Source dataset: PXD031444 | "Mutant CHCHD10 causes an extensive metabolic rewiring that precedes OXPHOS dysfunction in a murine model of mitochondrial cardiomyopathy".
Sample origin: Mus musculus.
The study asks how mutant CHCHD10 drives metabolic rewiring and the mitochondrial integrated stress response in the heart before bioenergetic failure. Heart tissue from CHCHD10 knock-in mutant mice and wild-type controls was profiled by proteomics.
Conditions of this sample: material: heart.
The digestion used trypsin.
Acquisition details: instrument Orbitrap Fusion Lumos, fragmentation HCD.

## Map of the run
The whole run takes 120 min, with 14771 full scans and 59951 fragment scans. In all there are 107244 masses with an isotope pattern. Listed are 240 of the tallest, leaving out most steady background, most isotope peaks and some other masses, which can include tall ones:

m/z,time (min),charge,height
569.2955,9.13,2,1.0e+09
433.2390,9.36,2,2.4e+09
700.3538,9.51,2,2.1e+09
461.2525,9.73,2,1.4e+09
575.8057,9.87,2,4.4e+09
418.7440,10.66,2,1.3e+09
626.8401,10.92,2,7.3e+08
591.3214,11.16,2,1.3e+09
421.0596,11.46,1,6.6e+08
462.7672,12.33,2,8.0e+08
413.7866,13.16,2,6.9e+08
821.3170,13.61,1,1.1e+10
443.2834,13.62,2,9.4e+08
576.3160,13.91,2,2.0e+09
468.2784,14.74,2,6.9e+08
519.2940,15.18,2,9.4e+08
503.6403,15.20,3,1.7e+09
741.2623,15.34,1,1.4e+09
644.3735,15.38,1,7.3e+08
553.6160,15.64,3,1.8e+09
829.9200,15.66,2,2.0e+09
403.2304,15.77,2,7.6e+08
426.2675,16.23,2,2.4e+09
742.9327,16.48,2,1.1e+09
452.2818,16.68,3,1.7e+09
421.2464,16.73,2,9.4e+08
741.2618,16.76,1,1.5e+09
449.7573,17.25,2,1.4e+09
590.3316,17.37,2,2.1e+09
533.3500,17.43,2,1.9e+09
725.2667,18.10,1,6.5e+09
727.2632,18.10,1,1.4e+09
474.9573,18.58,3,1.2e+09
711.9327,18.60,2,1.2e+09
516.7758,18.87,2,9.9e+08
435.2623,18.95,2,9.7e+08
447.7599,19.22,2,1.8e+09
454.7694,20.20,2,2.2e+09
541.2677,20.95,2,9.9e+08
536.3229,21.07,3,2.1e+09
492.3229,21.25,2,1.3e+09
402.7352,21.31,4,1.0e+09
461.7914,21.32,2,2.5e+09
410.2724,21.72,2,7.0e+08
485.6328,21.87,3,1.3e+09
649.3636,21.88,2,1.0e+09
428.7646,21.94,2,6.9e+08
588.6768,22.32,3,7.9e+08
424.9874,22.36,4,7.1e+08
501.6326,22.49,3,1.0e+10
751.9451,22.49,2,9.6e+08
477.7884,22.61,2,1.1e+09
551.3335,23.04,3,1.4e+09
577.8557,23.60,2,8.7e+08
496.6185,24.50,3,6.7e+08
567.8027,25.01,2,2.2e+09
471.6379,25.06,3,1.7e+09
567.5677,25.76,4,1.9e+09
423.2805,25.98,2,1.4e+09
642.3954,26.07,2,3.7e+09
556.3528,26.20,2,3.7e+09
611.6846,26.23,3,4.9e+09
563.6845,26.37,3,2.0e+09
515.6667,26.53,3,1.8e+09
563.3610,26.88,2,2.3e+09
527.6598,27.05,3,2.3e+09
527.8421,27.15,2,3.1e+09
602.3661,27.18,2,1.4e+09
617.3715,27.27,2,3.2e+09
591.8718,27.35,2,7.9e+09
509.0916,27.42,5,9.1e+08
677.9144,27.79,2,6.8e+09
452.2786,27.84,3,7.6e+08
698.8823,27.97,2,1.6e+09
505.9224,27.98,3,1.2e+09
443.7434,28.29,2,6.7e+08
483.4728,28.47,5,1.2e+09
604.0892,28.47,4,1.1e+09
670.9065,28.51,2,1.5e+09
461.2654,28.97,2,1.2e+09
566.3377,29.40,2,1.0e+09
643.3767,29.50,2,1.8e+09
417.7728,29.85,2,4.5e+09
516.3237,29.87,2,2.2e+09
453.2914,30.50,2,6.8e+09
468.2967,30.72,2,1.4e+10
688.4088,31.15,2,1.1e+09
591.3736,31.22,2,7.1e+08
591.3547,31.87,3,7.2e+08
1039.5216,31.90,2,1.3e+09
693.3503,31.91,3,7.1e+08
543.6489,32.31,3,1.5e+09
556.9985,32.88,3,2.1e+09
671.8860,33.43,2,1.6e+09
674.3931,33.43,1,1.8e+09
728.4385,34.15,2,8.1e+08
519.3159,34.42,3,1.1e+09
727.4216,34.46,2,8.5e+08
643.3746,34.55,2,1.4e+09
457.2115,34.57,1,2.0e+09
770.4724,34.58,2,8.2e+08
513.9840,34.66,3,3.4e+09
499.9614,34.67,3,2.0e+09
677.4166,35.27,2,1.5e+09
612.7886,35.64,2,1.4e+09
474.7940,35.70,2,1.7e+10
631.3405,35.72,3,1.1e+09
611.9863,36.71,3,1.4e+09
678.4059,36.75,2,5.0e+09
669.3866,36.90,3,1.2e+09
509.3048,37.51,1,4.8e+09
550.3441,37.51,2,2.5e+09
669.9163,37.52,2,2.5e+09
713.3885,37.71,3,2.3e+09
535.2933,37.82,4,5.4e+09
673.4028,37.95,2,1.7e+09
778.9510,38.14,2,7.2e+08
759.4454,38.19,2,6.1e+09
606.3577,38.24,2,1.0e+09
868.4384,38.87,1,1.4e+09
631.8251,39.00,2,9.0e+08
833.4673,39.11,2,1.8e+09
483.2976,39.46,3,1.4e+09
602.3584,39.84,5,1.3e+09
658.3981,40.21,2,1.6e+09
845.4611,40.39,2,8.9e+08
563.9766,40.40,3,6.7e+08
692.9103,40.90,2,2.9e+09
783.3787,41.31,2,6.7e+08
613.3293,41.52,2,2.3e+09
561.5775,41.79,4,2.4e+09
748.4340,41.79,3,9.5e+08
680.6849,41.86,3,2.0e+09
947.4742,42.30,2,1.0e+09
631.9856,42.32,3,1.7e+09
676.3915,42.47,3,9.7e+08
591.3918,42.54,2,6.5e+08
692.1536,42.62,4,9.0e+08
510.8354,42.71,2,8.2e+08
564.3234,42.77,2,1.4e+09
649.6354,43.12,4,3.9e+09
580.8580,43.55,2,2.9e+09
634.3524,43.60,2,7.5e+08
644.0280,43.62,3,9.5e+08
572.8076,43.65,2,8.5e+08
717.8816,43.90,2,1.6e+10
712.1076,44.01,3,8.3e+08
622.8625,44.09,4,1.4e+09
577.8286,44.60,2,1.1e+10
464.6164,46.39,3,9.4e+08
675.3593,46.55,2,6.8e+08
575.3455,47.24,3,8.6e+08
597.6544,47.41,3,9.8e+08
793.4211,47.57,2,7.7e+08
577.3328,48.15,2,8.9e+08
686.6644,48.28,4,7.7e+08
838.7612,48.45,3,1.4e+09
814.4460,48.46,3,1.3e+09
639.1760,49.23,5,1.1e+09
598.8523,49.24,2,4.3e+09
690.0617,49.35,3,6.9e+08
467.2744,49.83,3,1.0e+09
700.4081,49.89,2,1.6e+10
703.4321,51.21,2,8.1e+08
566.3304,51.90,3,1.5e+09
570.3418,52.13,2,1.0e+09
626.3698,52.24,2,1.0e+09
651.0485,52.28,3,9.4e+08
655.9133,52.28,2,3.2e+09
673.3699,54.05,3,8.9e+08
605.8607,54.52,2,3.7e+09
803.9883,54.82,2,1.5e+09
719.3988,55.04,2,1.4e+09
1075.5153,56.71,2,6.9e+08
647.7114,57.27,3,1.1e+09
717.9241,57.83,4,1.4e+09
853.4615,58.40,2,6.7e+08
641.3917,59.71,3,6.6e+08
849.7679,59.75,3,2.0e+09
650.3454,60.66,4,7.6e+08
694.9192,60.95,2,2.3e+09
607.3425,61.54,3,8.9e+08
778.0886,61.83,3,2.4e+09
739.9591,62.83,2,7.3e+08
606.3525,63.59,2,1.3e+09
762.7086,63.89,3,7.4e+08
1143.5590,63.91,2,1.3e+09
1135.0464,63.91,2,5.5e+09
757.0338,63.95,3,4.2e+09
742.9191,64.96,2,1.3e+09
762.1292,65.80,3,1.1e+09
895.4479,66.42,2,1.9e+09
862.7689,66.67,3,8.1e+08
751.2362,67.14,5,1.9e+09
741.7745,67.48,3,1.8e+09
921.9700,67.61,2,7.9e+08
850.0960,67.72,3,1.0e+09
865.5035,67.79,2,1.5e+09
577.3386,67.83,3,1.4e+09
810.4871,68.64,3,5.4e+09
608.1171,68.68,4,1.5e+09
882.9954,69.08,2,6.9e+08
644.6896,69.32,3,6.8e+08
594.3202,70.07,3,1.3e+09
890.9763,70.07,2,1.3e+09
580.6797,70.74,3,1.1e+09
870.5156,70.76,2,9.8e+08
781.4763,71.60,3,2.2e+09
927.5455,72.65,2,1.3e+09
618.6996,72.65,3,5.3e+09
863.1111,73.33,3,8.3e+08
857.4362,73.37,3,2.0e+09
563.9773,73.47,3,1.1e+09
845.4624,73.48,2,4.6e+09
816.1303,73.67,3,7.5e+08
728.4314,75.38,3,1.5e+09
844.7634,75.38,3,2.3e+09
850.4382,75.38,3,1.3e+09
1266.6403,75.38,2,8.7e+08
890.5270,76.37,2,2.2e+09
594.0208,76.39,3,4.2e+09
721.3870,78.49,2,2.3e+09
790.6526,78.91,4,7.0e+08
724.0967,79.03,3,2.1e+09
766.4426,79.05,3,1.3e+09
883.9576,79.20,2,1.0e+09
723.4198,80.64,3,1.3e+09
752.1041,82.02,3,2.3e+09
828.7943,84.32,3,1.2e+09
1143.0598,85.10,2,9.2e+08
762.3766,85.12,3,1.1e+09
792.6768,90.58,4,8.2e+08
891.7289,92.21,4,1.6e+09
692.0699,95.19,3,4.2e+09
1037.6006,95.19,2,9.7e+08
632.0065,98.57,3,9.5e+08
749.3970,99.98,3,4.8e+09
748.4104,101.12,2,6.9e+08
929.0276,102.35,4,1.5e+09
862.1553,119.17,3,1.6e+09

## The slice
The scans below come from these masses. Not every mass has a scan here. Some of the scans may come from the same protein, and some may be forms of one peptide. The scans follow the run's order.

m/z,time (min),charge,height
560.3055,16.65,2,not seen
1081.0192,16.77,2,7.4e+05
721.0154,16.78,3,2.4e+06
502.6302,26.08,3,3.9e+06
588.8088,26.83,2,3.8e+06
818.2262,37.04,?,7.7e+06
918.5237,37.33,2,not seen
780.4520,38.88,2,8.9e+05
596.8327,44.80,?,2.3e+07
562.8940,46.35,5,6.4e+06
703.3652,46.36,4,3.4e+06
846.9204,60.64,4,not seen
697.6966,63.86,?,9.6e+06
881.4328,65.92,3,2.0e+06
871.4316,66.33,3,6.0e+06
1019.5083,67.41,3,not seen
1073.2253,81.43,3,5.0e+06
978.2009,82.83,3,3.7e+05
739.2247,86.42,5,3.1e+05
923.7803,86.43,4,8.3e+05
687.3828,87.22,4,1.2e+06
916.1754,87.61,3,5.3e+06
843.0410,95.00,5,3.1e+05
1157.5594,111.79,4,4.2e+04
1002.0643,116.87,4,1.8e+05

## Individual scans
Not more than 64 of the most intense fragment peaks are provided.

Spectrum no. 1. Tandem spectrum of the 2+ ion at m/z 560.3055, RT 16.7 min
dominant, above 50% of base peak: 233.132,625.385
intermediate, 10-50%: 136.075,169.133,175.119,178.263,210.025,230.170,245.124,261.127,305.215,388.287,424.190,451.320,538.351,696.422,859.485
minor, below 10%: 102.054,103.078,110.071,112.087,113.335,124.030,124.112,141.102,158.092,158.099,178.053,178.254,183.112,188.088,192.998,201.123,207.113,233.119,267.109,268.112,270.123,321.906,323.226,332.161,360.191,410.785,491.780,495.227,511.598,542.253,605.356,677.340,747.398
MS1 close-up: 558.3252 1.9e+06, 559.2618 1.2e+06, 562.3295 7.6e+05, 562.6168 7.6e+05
Best candidate: M(ox)IYASSK(tmtpro)
ID confidence: very strong
Competing matches: none
Protein: Cofilin-1 (Cfl1, P18760) (or a close relative)
Ions assigned:
136.08,Y immonium
233.13,a2
261.13,b2
305.22,whole tag
360.19,b3-CH4SO
424.19,b3
451.32,y1
495.23,b4
538.35,y2
625.39,y3
696.42,y4
859.49,y5

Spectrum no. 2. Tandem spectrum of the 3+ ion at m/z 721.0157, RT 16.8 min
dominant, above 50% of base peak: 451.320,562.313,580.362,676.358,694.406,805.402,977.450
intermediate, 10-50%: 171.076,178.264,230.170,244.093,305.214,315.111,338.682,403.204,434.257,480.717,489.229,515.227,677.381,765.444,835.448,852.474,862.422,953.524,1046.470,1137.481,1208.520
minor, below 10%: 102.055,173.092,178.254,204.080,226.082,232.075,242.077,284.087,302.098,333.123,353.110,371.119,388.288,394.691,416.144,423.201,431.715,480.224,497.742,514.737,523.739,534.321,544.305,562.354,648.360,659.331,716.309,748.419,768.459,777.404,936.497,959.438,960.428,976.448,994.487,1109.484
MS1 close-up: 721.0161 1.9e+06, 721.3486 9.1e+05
Best candidate: (tmtpro)-EQNEGDC(cam)ATSANEK(tmtpro)
ID confidence: very strong
Competing matches: none
Protein: Large ribosomal subunit protein uL10m (Mrpl10, Q3TBW2)
Ions assigned:
102.06,E immonium
173.09,int(AT)
204.08,int(C(cam)A-CO)
226.08,int(NE-H2O)
232.08,int(C(cam)A)
244.09,int(NE)
284.09,int(EGD-H2O)
302.10,int(EGD)
305.21,whole tag
315.11,int(C(cam)AT-H2O)
333.12,int(C(cam)AT)
416.14,int(NEGD)
434.26,b1
451.32,y1
534.32,a2
544.31,b2-H2O
562.31,b2
562.35,y2-H2O
580.36,y2
648.36,a3
659.33,b3-NH3
676.36,b3
677.38,y3-NH3
694.41,y3
748.42,y4-NH3
765.44,y4
777.40,a4
805.40,b4
835.45,y5-NH3
852.47,y5
862.42,b5
936.50,y6-NH3
953.52,y6
959.44,b6-H2O
960.43,b6-NH3
977.45,b6
1109.48,a7
1137.48,b7
1208.52,b8

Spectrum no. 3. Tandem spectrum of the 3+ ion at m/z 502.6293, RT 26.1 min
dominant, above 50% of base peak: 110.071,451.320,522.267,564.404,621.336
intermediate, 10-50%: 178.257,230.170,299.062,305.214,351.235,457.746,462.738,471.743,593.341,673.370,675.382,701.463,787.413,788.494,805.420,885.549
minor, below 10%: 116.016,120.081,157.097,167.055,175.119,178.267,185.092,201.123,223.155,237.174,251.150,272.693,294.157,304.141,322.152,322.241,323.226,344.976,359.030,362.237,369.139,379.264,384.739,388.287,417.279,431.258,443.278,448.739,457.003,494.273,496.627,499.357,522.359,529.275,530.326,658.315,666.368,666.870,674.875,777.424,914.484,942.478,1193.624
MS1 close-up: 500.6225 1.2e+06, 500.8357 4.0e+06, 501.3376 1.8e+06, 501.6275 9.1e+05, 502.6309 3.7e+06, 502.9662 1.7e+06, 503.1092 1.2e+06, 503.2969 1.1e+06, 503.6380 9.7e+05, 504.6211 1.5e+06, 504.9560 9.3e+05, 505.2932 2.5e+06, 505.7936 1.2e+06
Best candidate: (tmtpro)-GC(cam)VPSHIK(tmtpro)
ID confidence: very strong
Competing matches: none
Protein: Thioredoxin reductase 2, mitochondrial (Txnrd2, Q9JLT4)
Ions assigned:
110.07,H immonium
157.10,int(PS-CO)
185.09,int(PS)
223.16,int(HI-CO)
251.15,int(HI)
304.14,int(PSH-H2O)
305.21,whole tag
322.15,int(PSH)
351.24,y3++
362.24,b1
443.28,y5++
451.32,y1
462.74,b6-H2O++
471.74,b6++
494.27,a2
496.63,p-H2O+++
522.27,b2
564.40,y2
593.34,a3
621.34,b3
701.46,y3
777.42,a5
787.41,b5-H2O
788.49,y4
805.42,b5
885.55,y5
914.48,a6
942.48,b6

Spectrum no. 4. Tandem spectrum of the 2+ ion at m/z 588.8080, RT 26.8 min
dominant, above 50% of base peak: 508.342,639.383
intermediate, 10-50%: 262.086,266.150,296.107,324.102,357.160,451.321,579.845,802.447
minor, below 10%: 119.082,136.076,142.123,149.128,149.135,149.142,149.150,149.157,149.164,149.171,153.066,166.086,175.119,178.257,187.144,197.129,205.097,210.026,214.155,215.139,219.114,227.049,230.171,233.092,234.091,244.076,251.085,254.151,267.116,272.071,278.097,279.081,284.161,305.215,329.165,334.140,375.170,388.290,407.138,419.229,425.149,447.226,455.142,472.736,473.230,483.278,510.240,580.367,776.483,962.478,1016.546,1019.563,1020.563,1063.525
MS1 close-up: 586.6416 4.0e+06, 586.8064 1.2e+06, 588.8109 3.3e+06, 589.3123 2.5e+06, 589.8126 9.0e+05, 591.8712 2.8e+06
Best candidate: ITC(cam)YMGK(tmtpro)
ID confidence: very strong
Competing matches: none
Protein: Complement factor H (Cfh, P06909)
Ions assigned:
136.08,Y immonium
187.14,a2
197.13,b2-H2O
215.14,b2
234.09,int(TC(cam)-CO)
244.08,int(TC(cam)-H2O)
262.09,int(TC(cam))
296.11,int(C(cam)Y-CO)
305.22,whole tag
324.10,int(C(cam)Y)
357.16,b3-H2O
375.17,b3
407.14,int(TC(cam)Y-H2O)
425.15,int(TC(cam)Y)
451.32,y1
455.14,int(C(cam)YM)
473.23,y5-NH3++
508.34,y2
639.38,y3
802.45,y4
962.48,y5
1063.53,y6

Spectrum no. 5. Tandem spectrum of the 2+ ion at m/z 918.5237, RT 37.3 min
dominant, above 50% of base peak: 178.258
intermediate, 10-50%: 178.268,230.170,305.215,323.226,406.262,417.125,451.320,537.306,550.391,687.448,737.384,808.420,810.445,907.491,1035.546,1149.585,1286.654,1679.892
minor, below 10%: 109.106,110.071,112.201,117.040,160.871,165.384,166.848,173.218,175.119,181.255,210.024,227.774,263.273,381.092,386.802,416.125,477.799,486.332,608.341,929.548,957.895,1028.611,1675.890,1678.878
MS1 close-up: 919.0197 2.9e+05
Best candidate: (tmtpro)-TMAEAVQNHVK(tmtpro)
ID confidence: very strong
Competing matches: none
Protein: Thioredoxin reductase 2, mitochondrial (Txnrd2, Q9JLT4)
Ions assigned:
110.07,H immonium
305.22,whole tag
406.26,b1
451.32,y1
537.31,b2
550.39,y2
608.34,b3
687.45,y3
737.38,b4
808.42,b5
907.49,b6
929.55,y5
1028.61,y6
1035.55,b7
1149.59,b8
1286.65,b9

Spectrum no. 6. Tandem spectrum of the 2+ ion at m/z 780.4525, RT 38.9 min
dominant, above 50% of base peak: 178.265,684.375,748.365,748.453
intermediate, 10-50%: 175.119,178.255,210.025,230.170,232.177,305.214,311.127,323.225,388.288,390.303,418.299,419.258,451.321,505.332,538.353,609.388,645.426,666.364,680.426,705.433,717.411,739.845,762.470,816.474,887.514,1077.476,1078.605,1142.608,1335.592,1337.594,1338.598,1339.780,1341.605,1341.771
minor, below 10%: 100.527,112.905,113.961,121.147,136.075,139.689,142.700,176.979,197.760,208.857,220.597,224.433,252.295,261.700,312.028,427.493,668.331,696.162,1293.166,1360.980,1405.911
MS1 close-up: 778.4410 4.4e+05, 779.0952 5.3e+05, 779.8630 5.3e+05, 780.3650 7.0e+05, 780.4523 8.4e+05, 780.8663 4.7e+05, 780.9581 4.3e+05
Best candidate: (tmtpro)-ISM(ox)EVAASK(tmtpro)
ID confidence: strong
Competing matches: none
Protein: 1-acyl-sn-glycerol-3-phosphate acyltransferase gamma (Agpat3, Q9D517)
Ions assigned:
305.21,whole tag
390.30,a1
418.30,b1
451.32,y1
505.33,b2
538.35,y2
609.39,y3
680.43,y4
717.41,b4-CH4SO
748.45,p-CH4SO++
762.47,y5-NH3
816.47,b5-CH4SO
887.51,b6-CH4SO
1078.61,y8-CH4SO
1142.61,y8

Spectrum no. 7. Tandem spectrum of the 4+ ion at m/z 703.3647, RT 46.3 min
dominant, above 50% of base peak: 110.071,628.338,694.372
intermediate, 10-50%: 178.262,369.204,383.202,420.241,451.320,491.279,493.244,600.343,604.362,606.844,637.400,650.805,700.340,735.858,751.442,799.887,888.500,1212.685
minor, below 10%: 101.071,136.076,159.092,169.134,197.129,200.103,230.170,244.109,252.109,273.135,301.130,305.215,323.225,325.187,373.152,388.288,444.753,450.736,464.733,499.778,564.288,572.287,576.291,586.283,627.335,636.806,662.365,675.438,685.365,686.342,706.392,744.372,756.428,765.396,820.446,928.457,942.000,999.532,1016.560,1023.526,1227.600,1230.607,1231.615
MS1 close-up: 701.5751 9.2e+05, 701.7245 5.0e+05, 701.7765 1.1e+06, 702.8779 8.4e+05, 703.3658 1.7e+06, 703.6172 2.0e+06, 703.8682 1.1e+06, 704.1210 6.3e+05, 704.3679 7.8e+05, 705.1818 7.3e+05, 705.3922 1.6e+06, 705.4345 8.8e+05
Best candidate: (tmtpro)-DAHHYGWEVAQPVQHNWK(tmtpro)
ID confidence: very strong
Competing matches: none
Protein: Thioredoxin reductase 2, mitochondrial (Txnrd2, Q9JLT4)
Ions assigned:
101.07,Q immonium
110.07,H immonium
136.08,Y immonium
159.09,W immonium
169.13,int(PV-CO)
197.13,int(PV)
200.10,int(AQ)
244.11,int(GW)
252.11,int(HN)
273.14,int(HY-CO)
301.13,int(HY)
305.22,whole tag
325.19,int(QPV)
373.15,int(GWE)
383.20,b4++
420.24,b1
444.75,y4++
451.32,y1
464.73,b5++
491.28,b2
493.24,b6++
576.29,int(PVQHN)
586.28,b7++
600.34,a3
606.84,y7++
628.34,b3
637.40,y2
650.81,b8++
662.37,y8-NH3++
700.34,b9++
706.39,y9++
735.86,b10++
751.44,y3
765.40,b4
799.89,b11++
820.45,y11++
888.50,y4
928.46,b5
942.00,y13++
999.53,y5-NH3
1016.56,y5
1023.53,y14++
1212.69,y7

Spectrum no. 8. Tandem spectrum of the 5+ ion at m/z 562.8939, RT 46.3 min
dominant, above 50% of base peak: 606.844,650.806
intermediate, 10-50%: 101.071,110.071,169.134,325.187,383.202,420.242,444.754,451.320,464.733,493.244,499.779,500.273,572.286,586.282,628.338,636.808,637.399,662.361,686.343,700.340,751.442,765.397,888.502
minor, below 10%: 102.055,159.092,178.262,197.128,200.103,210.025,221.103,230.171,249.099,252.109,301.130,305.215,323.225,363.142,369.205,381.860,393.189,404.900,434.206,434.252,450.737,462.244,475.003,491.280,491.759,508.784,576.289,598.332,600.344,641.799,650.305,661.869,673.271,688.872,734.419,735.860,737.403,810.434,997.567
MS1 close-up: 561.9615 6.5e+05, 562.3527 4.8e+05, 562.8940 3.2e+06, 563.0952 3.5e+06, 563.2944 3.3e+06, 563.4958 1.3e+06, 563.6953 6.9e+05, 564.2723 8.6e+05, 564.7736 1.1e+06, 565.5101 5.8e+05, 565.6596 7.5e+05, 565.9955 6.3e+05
Same neutral mass as scan 7, in a different charge state and at about the same time. Shared peaks include that scan's b9++, b10++, y1, y2, y3, y4, y4++ and y7++.
Best candidate: (tmtpro)-DAHHYGWEVAQPVQHNWK(tmtpro)
ID confidence: very strong
Competing matches: none
Protein: Thioredoxin reductase 2, mitochondrial (Txnrd2, Q9JLT4)
Ions assigned:
101.07,Q immonium
102.06,E immonium
110.07,H immonium
159.09,W immonium
169.13,int(PV-CO)
197.13,int(PV)
200.10,int(AQ)
252.11,int(HN)
301.13,int(HY)
305.22,whole tag
325.19,int(QPV)
383.20,b4++
404.90,y7+++
420.24,b1
434.21,b8+++
444.75,y4++
451.32,y1
462.24,int(PVQH)
464.73,b5++
491.28,b2
493.24,b6++
500.27,y5-NH3++
508.78,y5++
576.29,int(PVQHN)
586.28,b7++
598.33,y7-NH3++
600.34,a3
606.84,y7++
628.34,b3
637.40,y2
641.80,b8-H2O++
650.81,b8++
662.36,y8-NH3++
700.34,b9++
734.42,y3-NH3
735.86,b10++
737.40,a4
751.44,y3
765.40,b4
888.50,y4

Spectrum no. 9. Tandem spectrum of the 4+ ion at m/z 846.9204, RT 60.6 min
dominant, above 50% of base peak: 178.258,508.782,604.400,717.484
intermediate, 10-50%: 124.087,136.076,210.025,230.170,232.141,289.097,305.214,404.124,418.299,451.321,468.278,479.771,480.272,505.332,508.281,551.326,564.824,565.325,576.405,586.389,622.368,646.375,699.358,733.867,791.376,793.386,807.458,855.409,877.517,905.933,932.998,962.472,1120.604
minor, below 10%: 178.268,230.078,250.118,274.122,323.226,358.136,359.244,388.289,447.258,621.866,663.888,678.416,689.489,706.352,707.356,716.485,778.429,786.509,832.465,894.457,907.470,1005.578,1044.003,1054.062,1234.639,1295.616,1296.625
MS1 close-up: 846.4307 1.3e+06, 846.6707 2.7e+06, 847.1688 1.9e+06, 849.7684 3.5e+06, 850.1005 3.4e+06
Best candidate: (tmtpro)-LSVLC(cam)QDNYLTQDSEEM(ox)VC(cam)K(tmtpro)DGR
ID confidence: strong
Competing matches: none
Protein: Complement factor H (Cfh, P06909)
Ions assigned:
136.08,Y immonium
232.14,y2
305.21,whole tag
358.14,int(QDN)
404.12,int(C(cam)QD)
418.30,b1
505.33,b2
576.41,a3
586.39,b3-H2O
604.40,b3
689.49,a4
717.48,b4
877.52,b5
1005.58,b6
1120.60,b7
1234.64,b8

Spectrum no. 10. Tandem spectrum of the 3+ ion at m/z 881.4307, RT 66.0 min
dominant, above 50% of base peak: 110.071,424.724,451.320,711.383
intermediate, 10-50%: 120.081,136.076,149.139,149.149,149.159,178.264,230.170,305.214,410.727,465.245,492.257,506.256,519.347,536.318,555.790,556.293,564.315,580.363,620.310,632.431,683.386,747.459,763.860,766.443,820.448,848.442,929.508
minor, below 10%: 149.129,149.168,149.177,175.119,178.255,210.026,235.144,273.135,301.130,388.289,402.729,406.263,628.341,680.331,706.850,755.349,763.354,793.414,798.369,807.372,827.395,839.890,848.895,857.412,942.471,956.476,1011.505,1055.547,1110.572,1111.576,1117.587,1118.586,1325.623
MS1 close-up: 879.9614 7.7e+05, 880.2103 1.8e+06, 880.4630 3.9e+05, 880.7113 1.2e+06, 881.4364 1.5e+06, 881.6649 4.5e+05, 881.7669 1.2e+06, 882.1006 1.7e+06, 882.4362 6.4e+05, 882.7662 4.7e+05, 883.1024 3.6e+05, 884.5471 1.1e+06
Best candidate: (tmtpro)-C(cam)VFHYVENGDSTYWEK(tmtpro)
ID confidence: very strong
Competing matches: none
Protein: a variant or close relative of Complement factor H (Cfh, P06909)
Ions assigned:
110.07,H immonium
120.08,F immonium
136.08,Y immonium
273.14,int(HY-CO)
301.13,int(HY)
305.21,whole tag
424.72,b4++
451.32,y1
465.25,b1
506.26,b5++
536.32,a2
555.79,b6++
564.32,b2
580.36,y2
620.31,b7++
683.39,a3
711.38,b3
763.35,b10++
763.86,b10++ M+1
766.44,y3
820.45,a4
848.44,b4
929.51,y4
1011.51,b5
1110.57,b6
1111.58,b6 M+1
1117.59,y6

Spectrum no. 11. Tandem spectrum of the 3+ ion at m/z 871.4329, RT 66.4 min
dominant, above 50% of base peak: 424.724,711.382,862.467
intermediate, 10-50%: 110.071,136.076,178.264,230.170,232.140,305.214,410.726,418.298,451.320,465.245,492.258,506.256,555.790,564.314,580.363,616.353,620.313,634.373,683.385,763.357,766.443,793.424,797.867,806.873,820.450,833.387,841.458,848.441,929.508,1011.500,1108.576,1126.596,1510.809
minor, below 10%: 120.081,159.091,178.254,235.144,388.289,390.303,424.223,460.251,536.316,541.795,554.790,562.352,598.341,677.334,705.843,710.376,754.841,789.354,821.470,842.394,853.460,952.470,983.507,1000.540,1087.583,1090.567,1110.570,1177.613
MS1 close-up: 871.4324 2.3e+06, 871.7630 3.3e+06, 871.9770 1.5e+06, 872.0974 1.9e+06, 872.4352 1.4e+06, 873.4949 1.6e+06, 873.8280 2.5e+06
Best candidate: (tmtpro)-C(cam)VFHYVENGDSAYWEK(tmtpro)
ID confidence: very strong
Competing matches: none
Protein: Complement factor H (Cfh, P06909)
Ions assigned:
110.07,H immonium
120.08,F immonium
136.08,Y immonium
159.09,W immonium
305.21,whole tag
424.72,b4++
451.32,y1
465.25,b1
492.26,y5-NH3++
506.26,b5++
536.32,a2
555.79,b6++
562.35,y2-H2O
564.31,b2
580.36,y2
620.31,b7++
677.33,b8++
683.39,a3
705.84,b9++
711.38,b3
754.84,b10-NH3++
763.36,b10++
766.44,y3
797.87,b11-H2O++
806.87,b11++
820.45,a4
833.39,b12-H2O++
842.39,b12++
848.44,b4
929.51,y4
983.51,y5-NH3
1000.54,y5
1011.50,b5
1087.58,y6
1110.57,b6

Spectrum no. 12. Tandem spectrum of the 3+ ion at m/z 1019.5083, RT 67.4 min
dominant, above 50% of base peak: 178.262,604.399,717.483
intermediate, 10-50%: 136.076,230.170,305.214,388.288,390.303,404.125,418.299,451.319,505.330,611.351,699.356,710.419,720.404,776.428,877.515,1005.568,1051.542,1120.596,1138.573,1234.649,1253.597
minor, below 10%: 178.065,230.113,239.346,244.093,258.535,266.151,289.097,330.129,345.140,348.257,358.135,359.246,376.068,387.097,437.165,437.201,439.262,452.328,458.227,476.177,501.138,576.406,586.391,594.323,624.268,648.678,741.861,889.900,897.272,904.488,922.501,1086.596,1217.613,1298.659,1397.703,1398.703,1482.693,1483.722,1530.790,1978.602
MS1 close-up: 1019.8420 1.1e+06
Relative to scan 9, the neutral mass is about 328.15 Da lighter. The peaks in common include scan 9's b1, b2, b3, b4, b5, b6, b7 and b8.
Best candidate: (tmtpro)-LSVLC(cam)QDNYLTQDSEEM(ox)VC(cam)K(tmtpro)
ID confidence: strong
Competing matches: none
Protein: Complement factor H (Cfh, P06909)
Ions assigned:
136.08,Y immonium
230.11,int(TQ)
244.09,int(QD)
289.10,int(C(cam)Q)
305.21,whole tag
345.14,int(TQD)
358.14,int(QDN)
390.30,a1
404.13,int(C(cam)QD)
418.30,b1
451.32,y1
458.23,int(LTQD)
505.33,b2
576.41,a3
586.39,b3-H2O
594.32,y2-NH3
604.40,b3
611.35,y2
710.42,y3
717.48,b4
877.52,b5
922.50,y5-CH4SO
1005.57,b6
1051.54,y6-CH4SO
1120.60,b7
1138.57,y7-CH4SO
1217.61,b8-NH3
1234.65,b8
1253.60,y8-CH4SO
1397.70,b9
1398.70,b9 M+1

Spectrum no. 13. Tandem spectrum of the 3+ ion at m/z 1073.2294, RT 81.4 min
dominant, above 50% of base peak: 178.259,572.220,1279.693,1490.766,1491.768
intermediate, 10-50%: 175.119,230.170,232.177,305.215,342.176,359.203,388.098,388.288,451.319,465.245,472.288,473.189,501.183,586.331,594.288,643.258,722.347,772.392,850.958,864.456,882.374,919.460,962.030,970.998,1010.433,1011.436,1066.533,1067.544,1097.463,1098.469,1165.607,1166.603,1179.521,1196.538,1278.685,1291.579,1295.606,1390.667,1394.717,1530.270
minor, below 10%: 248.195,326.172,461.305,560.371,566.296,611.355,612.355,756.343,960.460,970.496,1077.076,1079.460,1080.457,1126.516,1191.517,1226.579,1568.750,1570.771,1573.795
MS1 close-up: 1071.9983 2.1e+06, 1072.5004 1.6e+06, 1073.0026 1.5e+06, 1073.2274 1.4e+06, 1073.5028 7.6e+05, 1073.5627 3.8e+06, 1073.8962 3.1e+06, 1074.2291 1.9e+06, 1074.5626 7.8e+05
Best candidate: (tmtpro)-C(cam)EQC(cam)QSVVK(tmtpro)PDIVFFGENLPSR
ID confidence: very strong
Competing matches: none
Protein: NAD-dependent protein deacetylase sirtuin-2 (Sirt2, Q8VDQ8)
Ions assigned:
175.12,y1
305.22,whole tag
326.17,int(PDI)
342.18,y3-NH3
359.20,y3
465.25,b1
472.29,y4
566.30,a2
586.33,y5
594.29,b2
722.35,b3
772.39,y7
864.46,b9++
882.37,b4
919.46,y8
962.03,y14++
970.50,b11++
971.00,b11++ M+1
1010.43,b5
1011.44,b5 M+1
1066.53,y9
1067.54,p-NH3+++
1079.46,b6-H2O
1080.46,b6-H2O M+1
1097.46,b6
1098.47,b6 M+1
1165.61,y10
1196.54,b7
1278.69,y11
1279.69,y11 M+1
1295.61,b8
1490.77,y13
1491.77,y13 M+1

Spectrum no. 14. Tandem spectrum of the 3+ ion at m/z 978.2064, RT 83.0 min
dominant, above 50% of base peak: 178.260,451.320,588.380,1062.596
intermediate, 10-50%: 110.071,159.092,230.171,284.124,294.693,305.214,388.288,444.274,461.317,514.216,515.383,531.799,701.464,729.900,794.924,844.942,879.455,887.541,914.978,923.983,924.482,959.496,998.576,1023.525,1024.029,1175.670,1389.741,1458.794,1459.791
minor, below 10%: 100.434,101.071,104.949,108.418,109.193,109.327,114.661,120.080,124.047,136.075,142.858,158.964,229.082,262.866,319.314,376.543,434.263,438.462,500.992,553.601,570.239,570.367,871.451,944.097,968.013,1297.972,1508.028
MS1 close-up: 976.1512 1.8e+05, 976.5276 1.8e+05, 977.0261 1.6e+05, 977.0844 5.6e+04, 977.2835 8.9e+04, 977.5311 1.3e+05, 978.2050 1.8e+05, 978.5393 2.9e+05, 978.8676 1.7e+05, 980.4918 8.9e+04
Best candidate: (tmtpro)-RFPLEDIPADETSAAQWLHK(tmtpro)
ID confidence: strong
Competing matches: none
Protein: 1-acyl-sn-glycerol-3-phosphate acyltransferase gamma (Agpat3, Q9D517)
Ions assigned:
101.07,Q immonium
110.07,H immonium
120.08,F immonium
159.09,W immonium
284.12,int(PAD)
294.69,y2++
305.21,whole tag
444.27,y4++
451.32,y1
461.32,b1
514.22,int(PADET)
531.80,b6++
570.37,y2-H2O
588.38,y2
701.46,y3
729.90,b10++
844.94,b12++
879.46,y13++
887.54,y4
914.98,b14-H2O++
923.98,b14++
924.48,b14++ M+1
959.50,b15++
998.58,y5-NH3
1023.53,b16++
1024.03,b16++ M+1
1062.60,b6
1175.67,b7
1458.79,b10
1459.79,b10 M+1

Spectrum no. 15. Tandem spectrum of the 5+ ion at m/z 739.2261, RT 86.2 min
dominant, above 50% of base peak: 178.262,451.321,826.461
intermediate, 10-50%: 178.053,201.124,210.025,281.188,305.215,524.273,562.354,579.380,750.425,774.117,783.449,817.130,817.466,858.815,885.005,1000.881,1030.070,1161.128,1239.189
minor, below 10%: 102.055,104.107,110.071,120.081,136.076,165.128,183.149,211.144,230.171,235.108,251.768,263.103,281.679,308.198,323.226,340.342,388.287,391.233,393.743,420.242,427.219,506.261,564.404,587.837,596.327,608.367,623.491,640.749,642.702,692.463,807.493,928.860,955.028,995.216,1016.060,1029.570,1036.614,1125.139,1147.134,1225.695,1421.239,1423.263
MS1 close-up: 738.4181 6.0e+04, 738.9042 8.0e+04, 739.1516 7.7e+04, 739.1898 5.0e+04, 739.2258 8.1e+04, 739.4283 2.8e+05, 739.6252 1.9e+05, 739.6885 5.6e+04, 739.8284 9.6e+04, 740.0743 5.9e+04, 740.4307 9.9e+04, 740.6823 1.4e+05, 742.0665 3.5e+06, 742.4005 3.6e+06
Best candidate: (tmtpro)-DLPRPSEVNETILRPLNVEPPLTDLQK(tmtpro)
ID confidence: strong
Competing matches: none
Protein: Cell division cycle 5-like protein (Cdc5l, Q6A068)
Ions assigned:
102.06,E immonium
183.15,int(LP-CO)
211.14,int(LP)
281.68,y2-NH3++
305.22,whole tag
308.20,int(PPL)
393.74,b4++
420.24,b1
427.22,int(PLTD)
451.32,y1
524.27,int(PPLTD)
562.35,y2-NH3
579.38,y2
608.37,y8++
692.46,y3
750.43,b17+++
783.45,b18+++
807.49,y4
826.46,b19+++
858.82,b20+++
928.86,b22+++
1000.88,b24+++
1125.14,b17++
1239.19,b19++

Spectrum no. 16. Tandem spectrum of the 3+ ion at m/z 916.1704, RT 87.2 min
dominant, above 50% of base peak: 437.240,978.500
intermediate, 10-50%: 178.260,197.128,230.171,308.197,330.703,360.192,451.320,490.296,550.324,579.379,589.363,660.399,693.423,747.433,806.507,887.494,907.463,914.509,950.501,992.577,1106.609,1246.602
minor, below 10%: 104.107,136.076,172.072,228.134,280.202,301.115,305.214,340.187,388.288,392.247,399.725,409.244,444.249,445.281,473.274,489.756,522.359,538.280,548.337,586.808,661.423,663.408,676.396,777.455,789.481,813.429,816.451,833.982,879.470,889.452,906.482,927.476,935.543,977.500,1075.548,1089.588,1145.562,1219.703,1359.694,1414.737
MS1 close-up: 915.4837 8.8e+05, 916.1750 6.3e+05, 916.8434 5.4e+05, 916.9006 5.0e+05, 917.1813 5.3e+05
Best candidate: (tmtpro)-GQVASC(cam)APPLEILNGEINGAK(tmtpro)
ID confidence: very strong
Competing matches: none
Protein: Complement factor H (Cfh, P06909)
Ions assigned:
172.07,int(NG)
228.13,int(QV)
301.12,int(NGE)
305.21,whole tag
308.20,int(PPL)
340.19,int(PLE)
437.24,int(PPLE)
451.32,y1
473.27,b2-NH3
490.30,b2
522.36,y2
550.32,int(PPLEI)
579.38,y3
589.36,b3
660.40,b4
663.41,int(PPLEIL)
676.40,y4-NH3
693.42,y4
747.43,b5
789.48,y5-NH3
806.51,y5
879.47,a6
889.45,b6-H2O
907.46,b6
935.54,y6
950.50,a7
978.50,b7
992.58,y7
1075.55,b8
1089.59,y8-NH3
1106.61,y8
1219.70,y9
1414.74,b11

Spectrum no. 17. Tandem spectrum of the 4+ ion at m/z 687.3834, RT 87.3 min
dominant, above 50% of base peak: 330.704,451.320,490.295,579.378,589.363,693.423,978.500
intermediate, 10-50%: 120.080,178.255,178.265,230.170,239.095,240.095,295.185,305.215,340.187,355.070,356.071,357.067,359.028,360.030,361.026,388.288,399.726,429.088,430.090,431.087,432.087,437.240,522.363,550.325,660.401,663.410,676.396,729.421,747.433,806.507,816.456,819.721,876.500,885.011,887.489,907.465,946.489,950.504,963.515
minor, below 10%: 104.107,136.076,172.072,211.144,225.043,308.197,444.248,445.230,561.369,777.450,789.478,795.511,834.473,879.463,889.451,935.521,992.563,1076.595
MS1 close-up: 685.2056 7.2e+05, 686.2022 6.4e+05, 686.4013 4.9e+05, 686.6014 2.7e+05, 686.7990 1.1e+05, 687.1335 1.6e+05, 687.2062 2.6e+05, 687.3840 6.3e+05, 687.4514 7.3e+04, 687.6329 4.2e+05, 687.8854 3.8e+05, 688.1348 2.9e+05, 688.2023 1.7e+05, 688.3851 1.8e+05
Same neutral mass as scan 16, in a different charge state and at about the same time. The peaks in common include that scan's b6, b7, y1, y2, y3, y4, y5 and y7.
Best candidate: (tmtpro)-GQVASC(cam)APPLEILNGEINGAK(tmtpro)
ID confidence: very strong
Competing matches: none
Protein: Complement factor H (Cfh, P06909)
Ions assigned:
172.07,int(NG)
211.14,int(PL)
305.22,whole tag
308.20,int(PPL)
340.19,int(PLE)
437.24,int(PPLE)
451.32,y1
490.30,b2
522.36,y2
550.33,int(PPLEI)
561.37,a3
579.38,y3
589.36,b3
660.40,b4
663.41,int(PPLEIL)
676.40,y4-NH3
693.42,y4
729.42,b5-H2O
747.43,b5
789.48,y5-NH3
806.51,y5
876.50,y14-NH3++
879.46,a6
885.01,y14++
889.45,b6-H2O
907.47,b6
950.50,a7
978.50,b7
992.56,y7

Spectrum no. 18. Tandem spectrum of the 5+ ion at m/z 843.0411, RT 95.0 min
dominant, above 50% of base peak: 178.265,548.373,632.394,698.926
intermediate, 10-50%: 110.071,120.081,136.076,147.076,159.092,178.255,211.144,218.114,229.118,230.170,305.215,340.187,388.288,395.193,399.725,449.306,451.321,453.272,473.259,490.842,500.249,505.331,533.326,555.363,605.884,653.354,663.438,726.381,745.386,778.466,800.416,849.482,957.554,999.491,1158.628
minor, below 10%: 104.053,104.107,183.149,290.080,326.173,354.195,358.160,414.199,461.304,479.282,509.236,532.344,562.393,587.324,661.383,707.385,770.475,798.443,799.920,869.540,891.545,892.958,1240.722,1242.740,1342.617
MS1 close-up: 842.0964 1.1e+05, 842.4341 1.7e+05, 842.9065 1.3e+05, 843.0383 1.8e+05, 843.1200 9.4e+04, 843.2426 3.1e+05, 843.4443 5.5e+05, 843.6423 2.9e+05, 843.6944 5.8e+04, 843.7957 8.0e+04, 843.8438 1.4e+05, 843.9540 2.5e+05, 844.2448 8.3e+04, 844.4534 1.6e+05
Best candidate: YEC(cam)NK(tmtpro)PLELFGQVEVMC(cam)ENGIWTEK(tmtpro)PK(tmtpro)
ID confidence: strong
Competing matches: none
Protein: Complement factor H (Cfh, P06909)
Ions assigned:
104.05,M immonium
120.08,F immonium
136.08,Y immonium
159.09,W immonium
305.22,whole tag
340.19,int(PLE)
414.20,int(GQVE)
451.32,y1
453.27,int(PLEL)
490.84,y3++
500.25,b5++
548.37,y2
555.36,y4++
605.88,y5++
698.93,y6++
707.39,int(C(cam)NK(tmtpro))
726.38,b9++
799.92,b10++
800.42,b10++ M+1
849.48,int(WTEK(tmtpro))
999.49,b5
1342.62,b20-H2O++

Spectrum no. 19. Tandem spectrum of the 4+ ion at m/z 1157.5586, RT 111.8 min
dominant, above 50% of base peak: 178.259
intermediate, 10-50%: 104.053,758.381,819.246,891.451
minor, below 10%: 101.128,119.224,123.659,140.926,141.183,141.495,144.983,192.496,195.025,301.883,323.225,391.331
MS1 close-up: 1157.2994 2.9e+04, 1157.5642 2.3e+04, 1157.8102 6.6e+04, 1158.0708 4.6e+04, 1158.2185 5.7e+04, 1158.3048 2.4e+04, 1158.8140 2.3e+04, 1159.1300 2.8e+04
Best candidate: no reliable match

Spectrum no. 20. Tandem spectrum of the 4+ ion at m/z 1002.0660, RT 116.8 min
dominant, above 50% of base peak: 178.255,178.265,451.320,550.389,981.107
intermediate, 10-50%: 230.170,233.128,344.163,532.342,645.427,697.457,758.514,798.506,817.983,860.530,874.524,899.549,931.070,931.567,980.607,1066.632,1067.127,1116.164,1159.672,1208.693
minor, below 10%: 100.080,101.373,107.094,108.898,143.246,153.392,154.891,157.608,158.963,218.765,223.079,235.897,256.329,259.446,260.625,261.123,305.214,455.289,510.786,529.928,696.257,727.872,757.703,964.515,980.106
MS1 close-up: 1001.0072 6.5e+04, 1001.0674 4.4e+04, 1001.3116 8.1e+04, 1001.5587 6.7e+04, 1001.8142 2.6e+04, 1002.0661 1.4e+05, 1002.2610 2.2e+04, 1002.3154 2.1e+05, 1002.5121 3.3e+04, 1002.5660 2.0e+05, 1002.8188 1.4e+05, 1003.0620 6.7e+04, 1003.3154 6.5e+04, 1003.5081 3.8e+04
Best candidate: (tmtpro)-NIILEEGK(tmtpro)EILVGDVGQTVDDPYTTFVK(tmtpro)
ID confidence: very strong
Competing matches: none
Protein: Cofilin-1 (Cfl1, P18760)
Ions assigned:
233.13,int(PY-CO)
261.12,int(PY)
305.21,whole tag
451.32,y1
455.29,int(EILV)
532.34,b2
550.39,y2
645.43,b3
697.46,y3
758.51,b4
798.51,y4
817.98,b9++
874.52,b10++
899.55,y5
931.07,b11++
931.57,b11++ M+1
980.61,b12++
1066.63,b14++
1067.13,b14++ M+1
1116.16,b15++
1159.67,y7
1208.69,b17++

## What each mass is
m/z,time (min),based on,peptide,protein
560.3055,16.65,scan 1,M(ox)IYASSK(tmtpro),Cfl1 (or a close relative)
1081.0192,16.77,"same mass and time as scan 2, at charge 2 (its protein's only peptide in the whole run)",(tmtpro)-EQNEGDC(cam)ATSANEK(tmtpro),Mrpl10 (rests on one peptide)
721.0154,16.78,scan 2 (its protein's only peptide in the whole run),(tmtpro)-EQNEGDC(cam)ATSANEK(tmtpro),Mrpl10 (rests on one peptide)
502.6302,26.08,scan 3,(tmtpro)-GC(cam)VPSHIK(tmtpro),Txnrd2
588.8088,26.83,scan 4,ITC(cam)YMGK(tmtpro),Cfh
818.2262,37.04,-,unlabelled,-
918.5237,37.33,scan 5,(tmtpro)-TMAEAVQNHVK(tmtpro),Txnrd2
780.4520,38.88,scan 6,(tmtpro)-ISM(ox)EVAASK(tmtpro),Agpat3
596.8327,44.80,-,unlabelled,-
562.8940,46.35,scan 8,(tmtpro)-DAHHYGWEVAQPVQHNWK(tmtpro),Txnrd2
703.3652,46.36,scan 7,(tmtpro)-DAHHYGWEVAQPVQHNWK(tmtpro),Txnrd2
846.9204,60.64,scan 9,(tmtpro)-LSVLC(cam)QDNYLTQDSEEM(ox)VC(cam)K(tmtpro)DGR,Cfh
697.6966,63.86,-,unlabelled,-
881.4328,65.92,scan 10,(tmtpro)-C(cam)VFHYVENGDSTYWEK(tmtpro),a variant or close relative of Cfh
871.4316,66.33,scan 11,(tmtpro)-C(cam)VFHYVENGDSAYWEK(tmtpro),Cfh
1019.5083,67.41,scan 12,(tmtpro)-LSVLC(cam)QDNYLTQDSEEM(ox)VC(cam)K(tmtpro),Cfh
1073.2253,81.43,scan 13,(tmtpro)-C(cam)EQC(cam)QSVVK(tmtpro)PDIVFFGENLPSR,Sirt2
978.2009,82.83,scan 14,(tmtpro)-RFPLEDIPADETSAAQWLHK(tmtpro),Agpat3
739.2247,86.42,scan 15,(tmtpro)-DLPRPSEVNETILRPLNVEPPLTDLQK(tmtpro),Cdc5l
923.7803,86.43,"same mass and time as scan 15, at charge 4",(tmtpro)-DLPRPSEVNETILRPLNVEPPLTDLQK(tmtpro),Cdc5l
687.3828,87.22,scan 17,(tmtpro)-GQVASC(cam)APPLEILNGEINGAK(tmtpro),Cfh
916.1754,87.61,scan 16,(tmtpro)-GQVASC(cam)APPLEILNGEINGAK(tmtpro),Cfh
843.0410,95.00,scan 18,YEC(cam)NK(tmtpro)PLELFGQVEVMC(cam)ENGIWTEK(tmtpro)PK(tmtpro),Cfh
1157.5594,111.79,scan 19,unlabelled,-
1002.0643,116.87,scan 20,(tmtpro)-NIILEEGK(tmtpro)EILVGDVGQTVDDPYTTFVK(tmtpro),Cfl1

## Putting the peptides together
- Scans 1 and 20: 2 peptides of Cofilin-1 (Cfl1, P18760). These scans cover residues 46-73 and 115-121 of its 166 residues. 1 of the peptides could also come from a close relative.
- Scans 3, 5, 7 and 8: 3 peptides of Thioredoxin reductase 2, mitochondrial (Txnrd2, Q9JLT4). These scans cover residues 109-137 and 278-285 of its 524 residues.
- Scans 4, 9, 10, 11, 12, 16, 17 and 18: 7 peptides of Complement factor H (Cfh, P06909) or of its close relatives.
- Scans 6 and 14: 2 peptides of 1-acyl-sn-glycerol-3-phosphate acyltransferase gamma (Agpat3, Q9D517). These scans cover residues 187-195 and 257-276 of its 376 residues.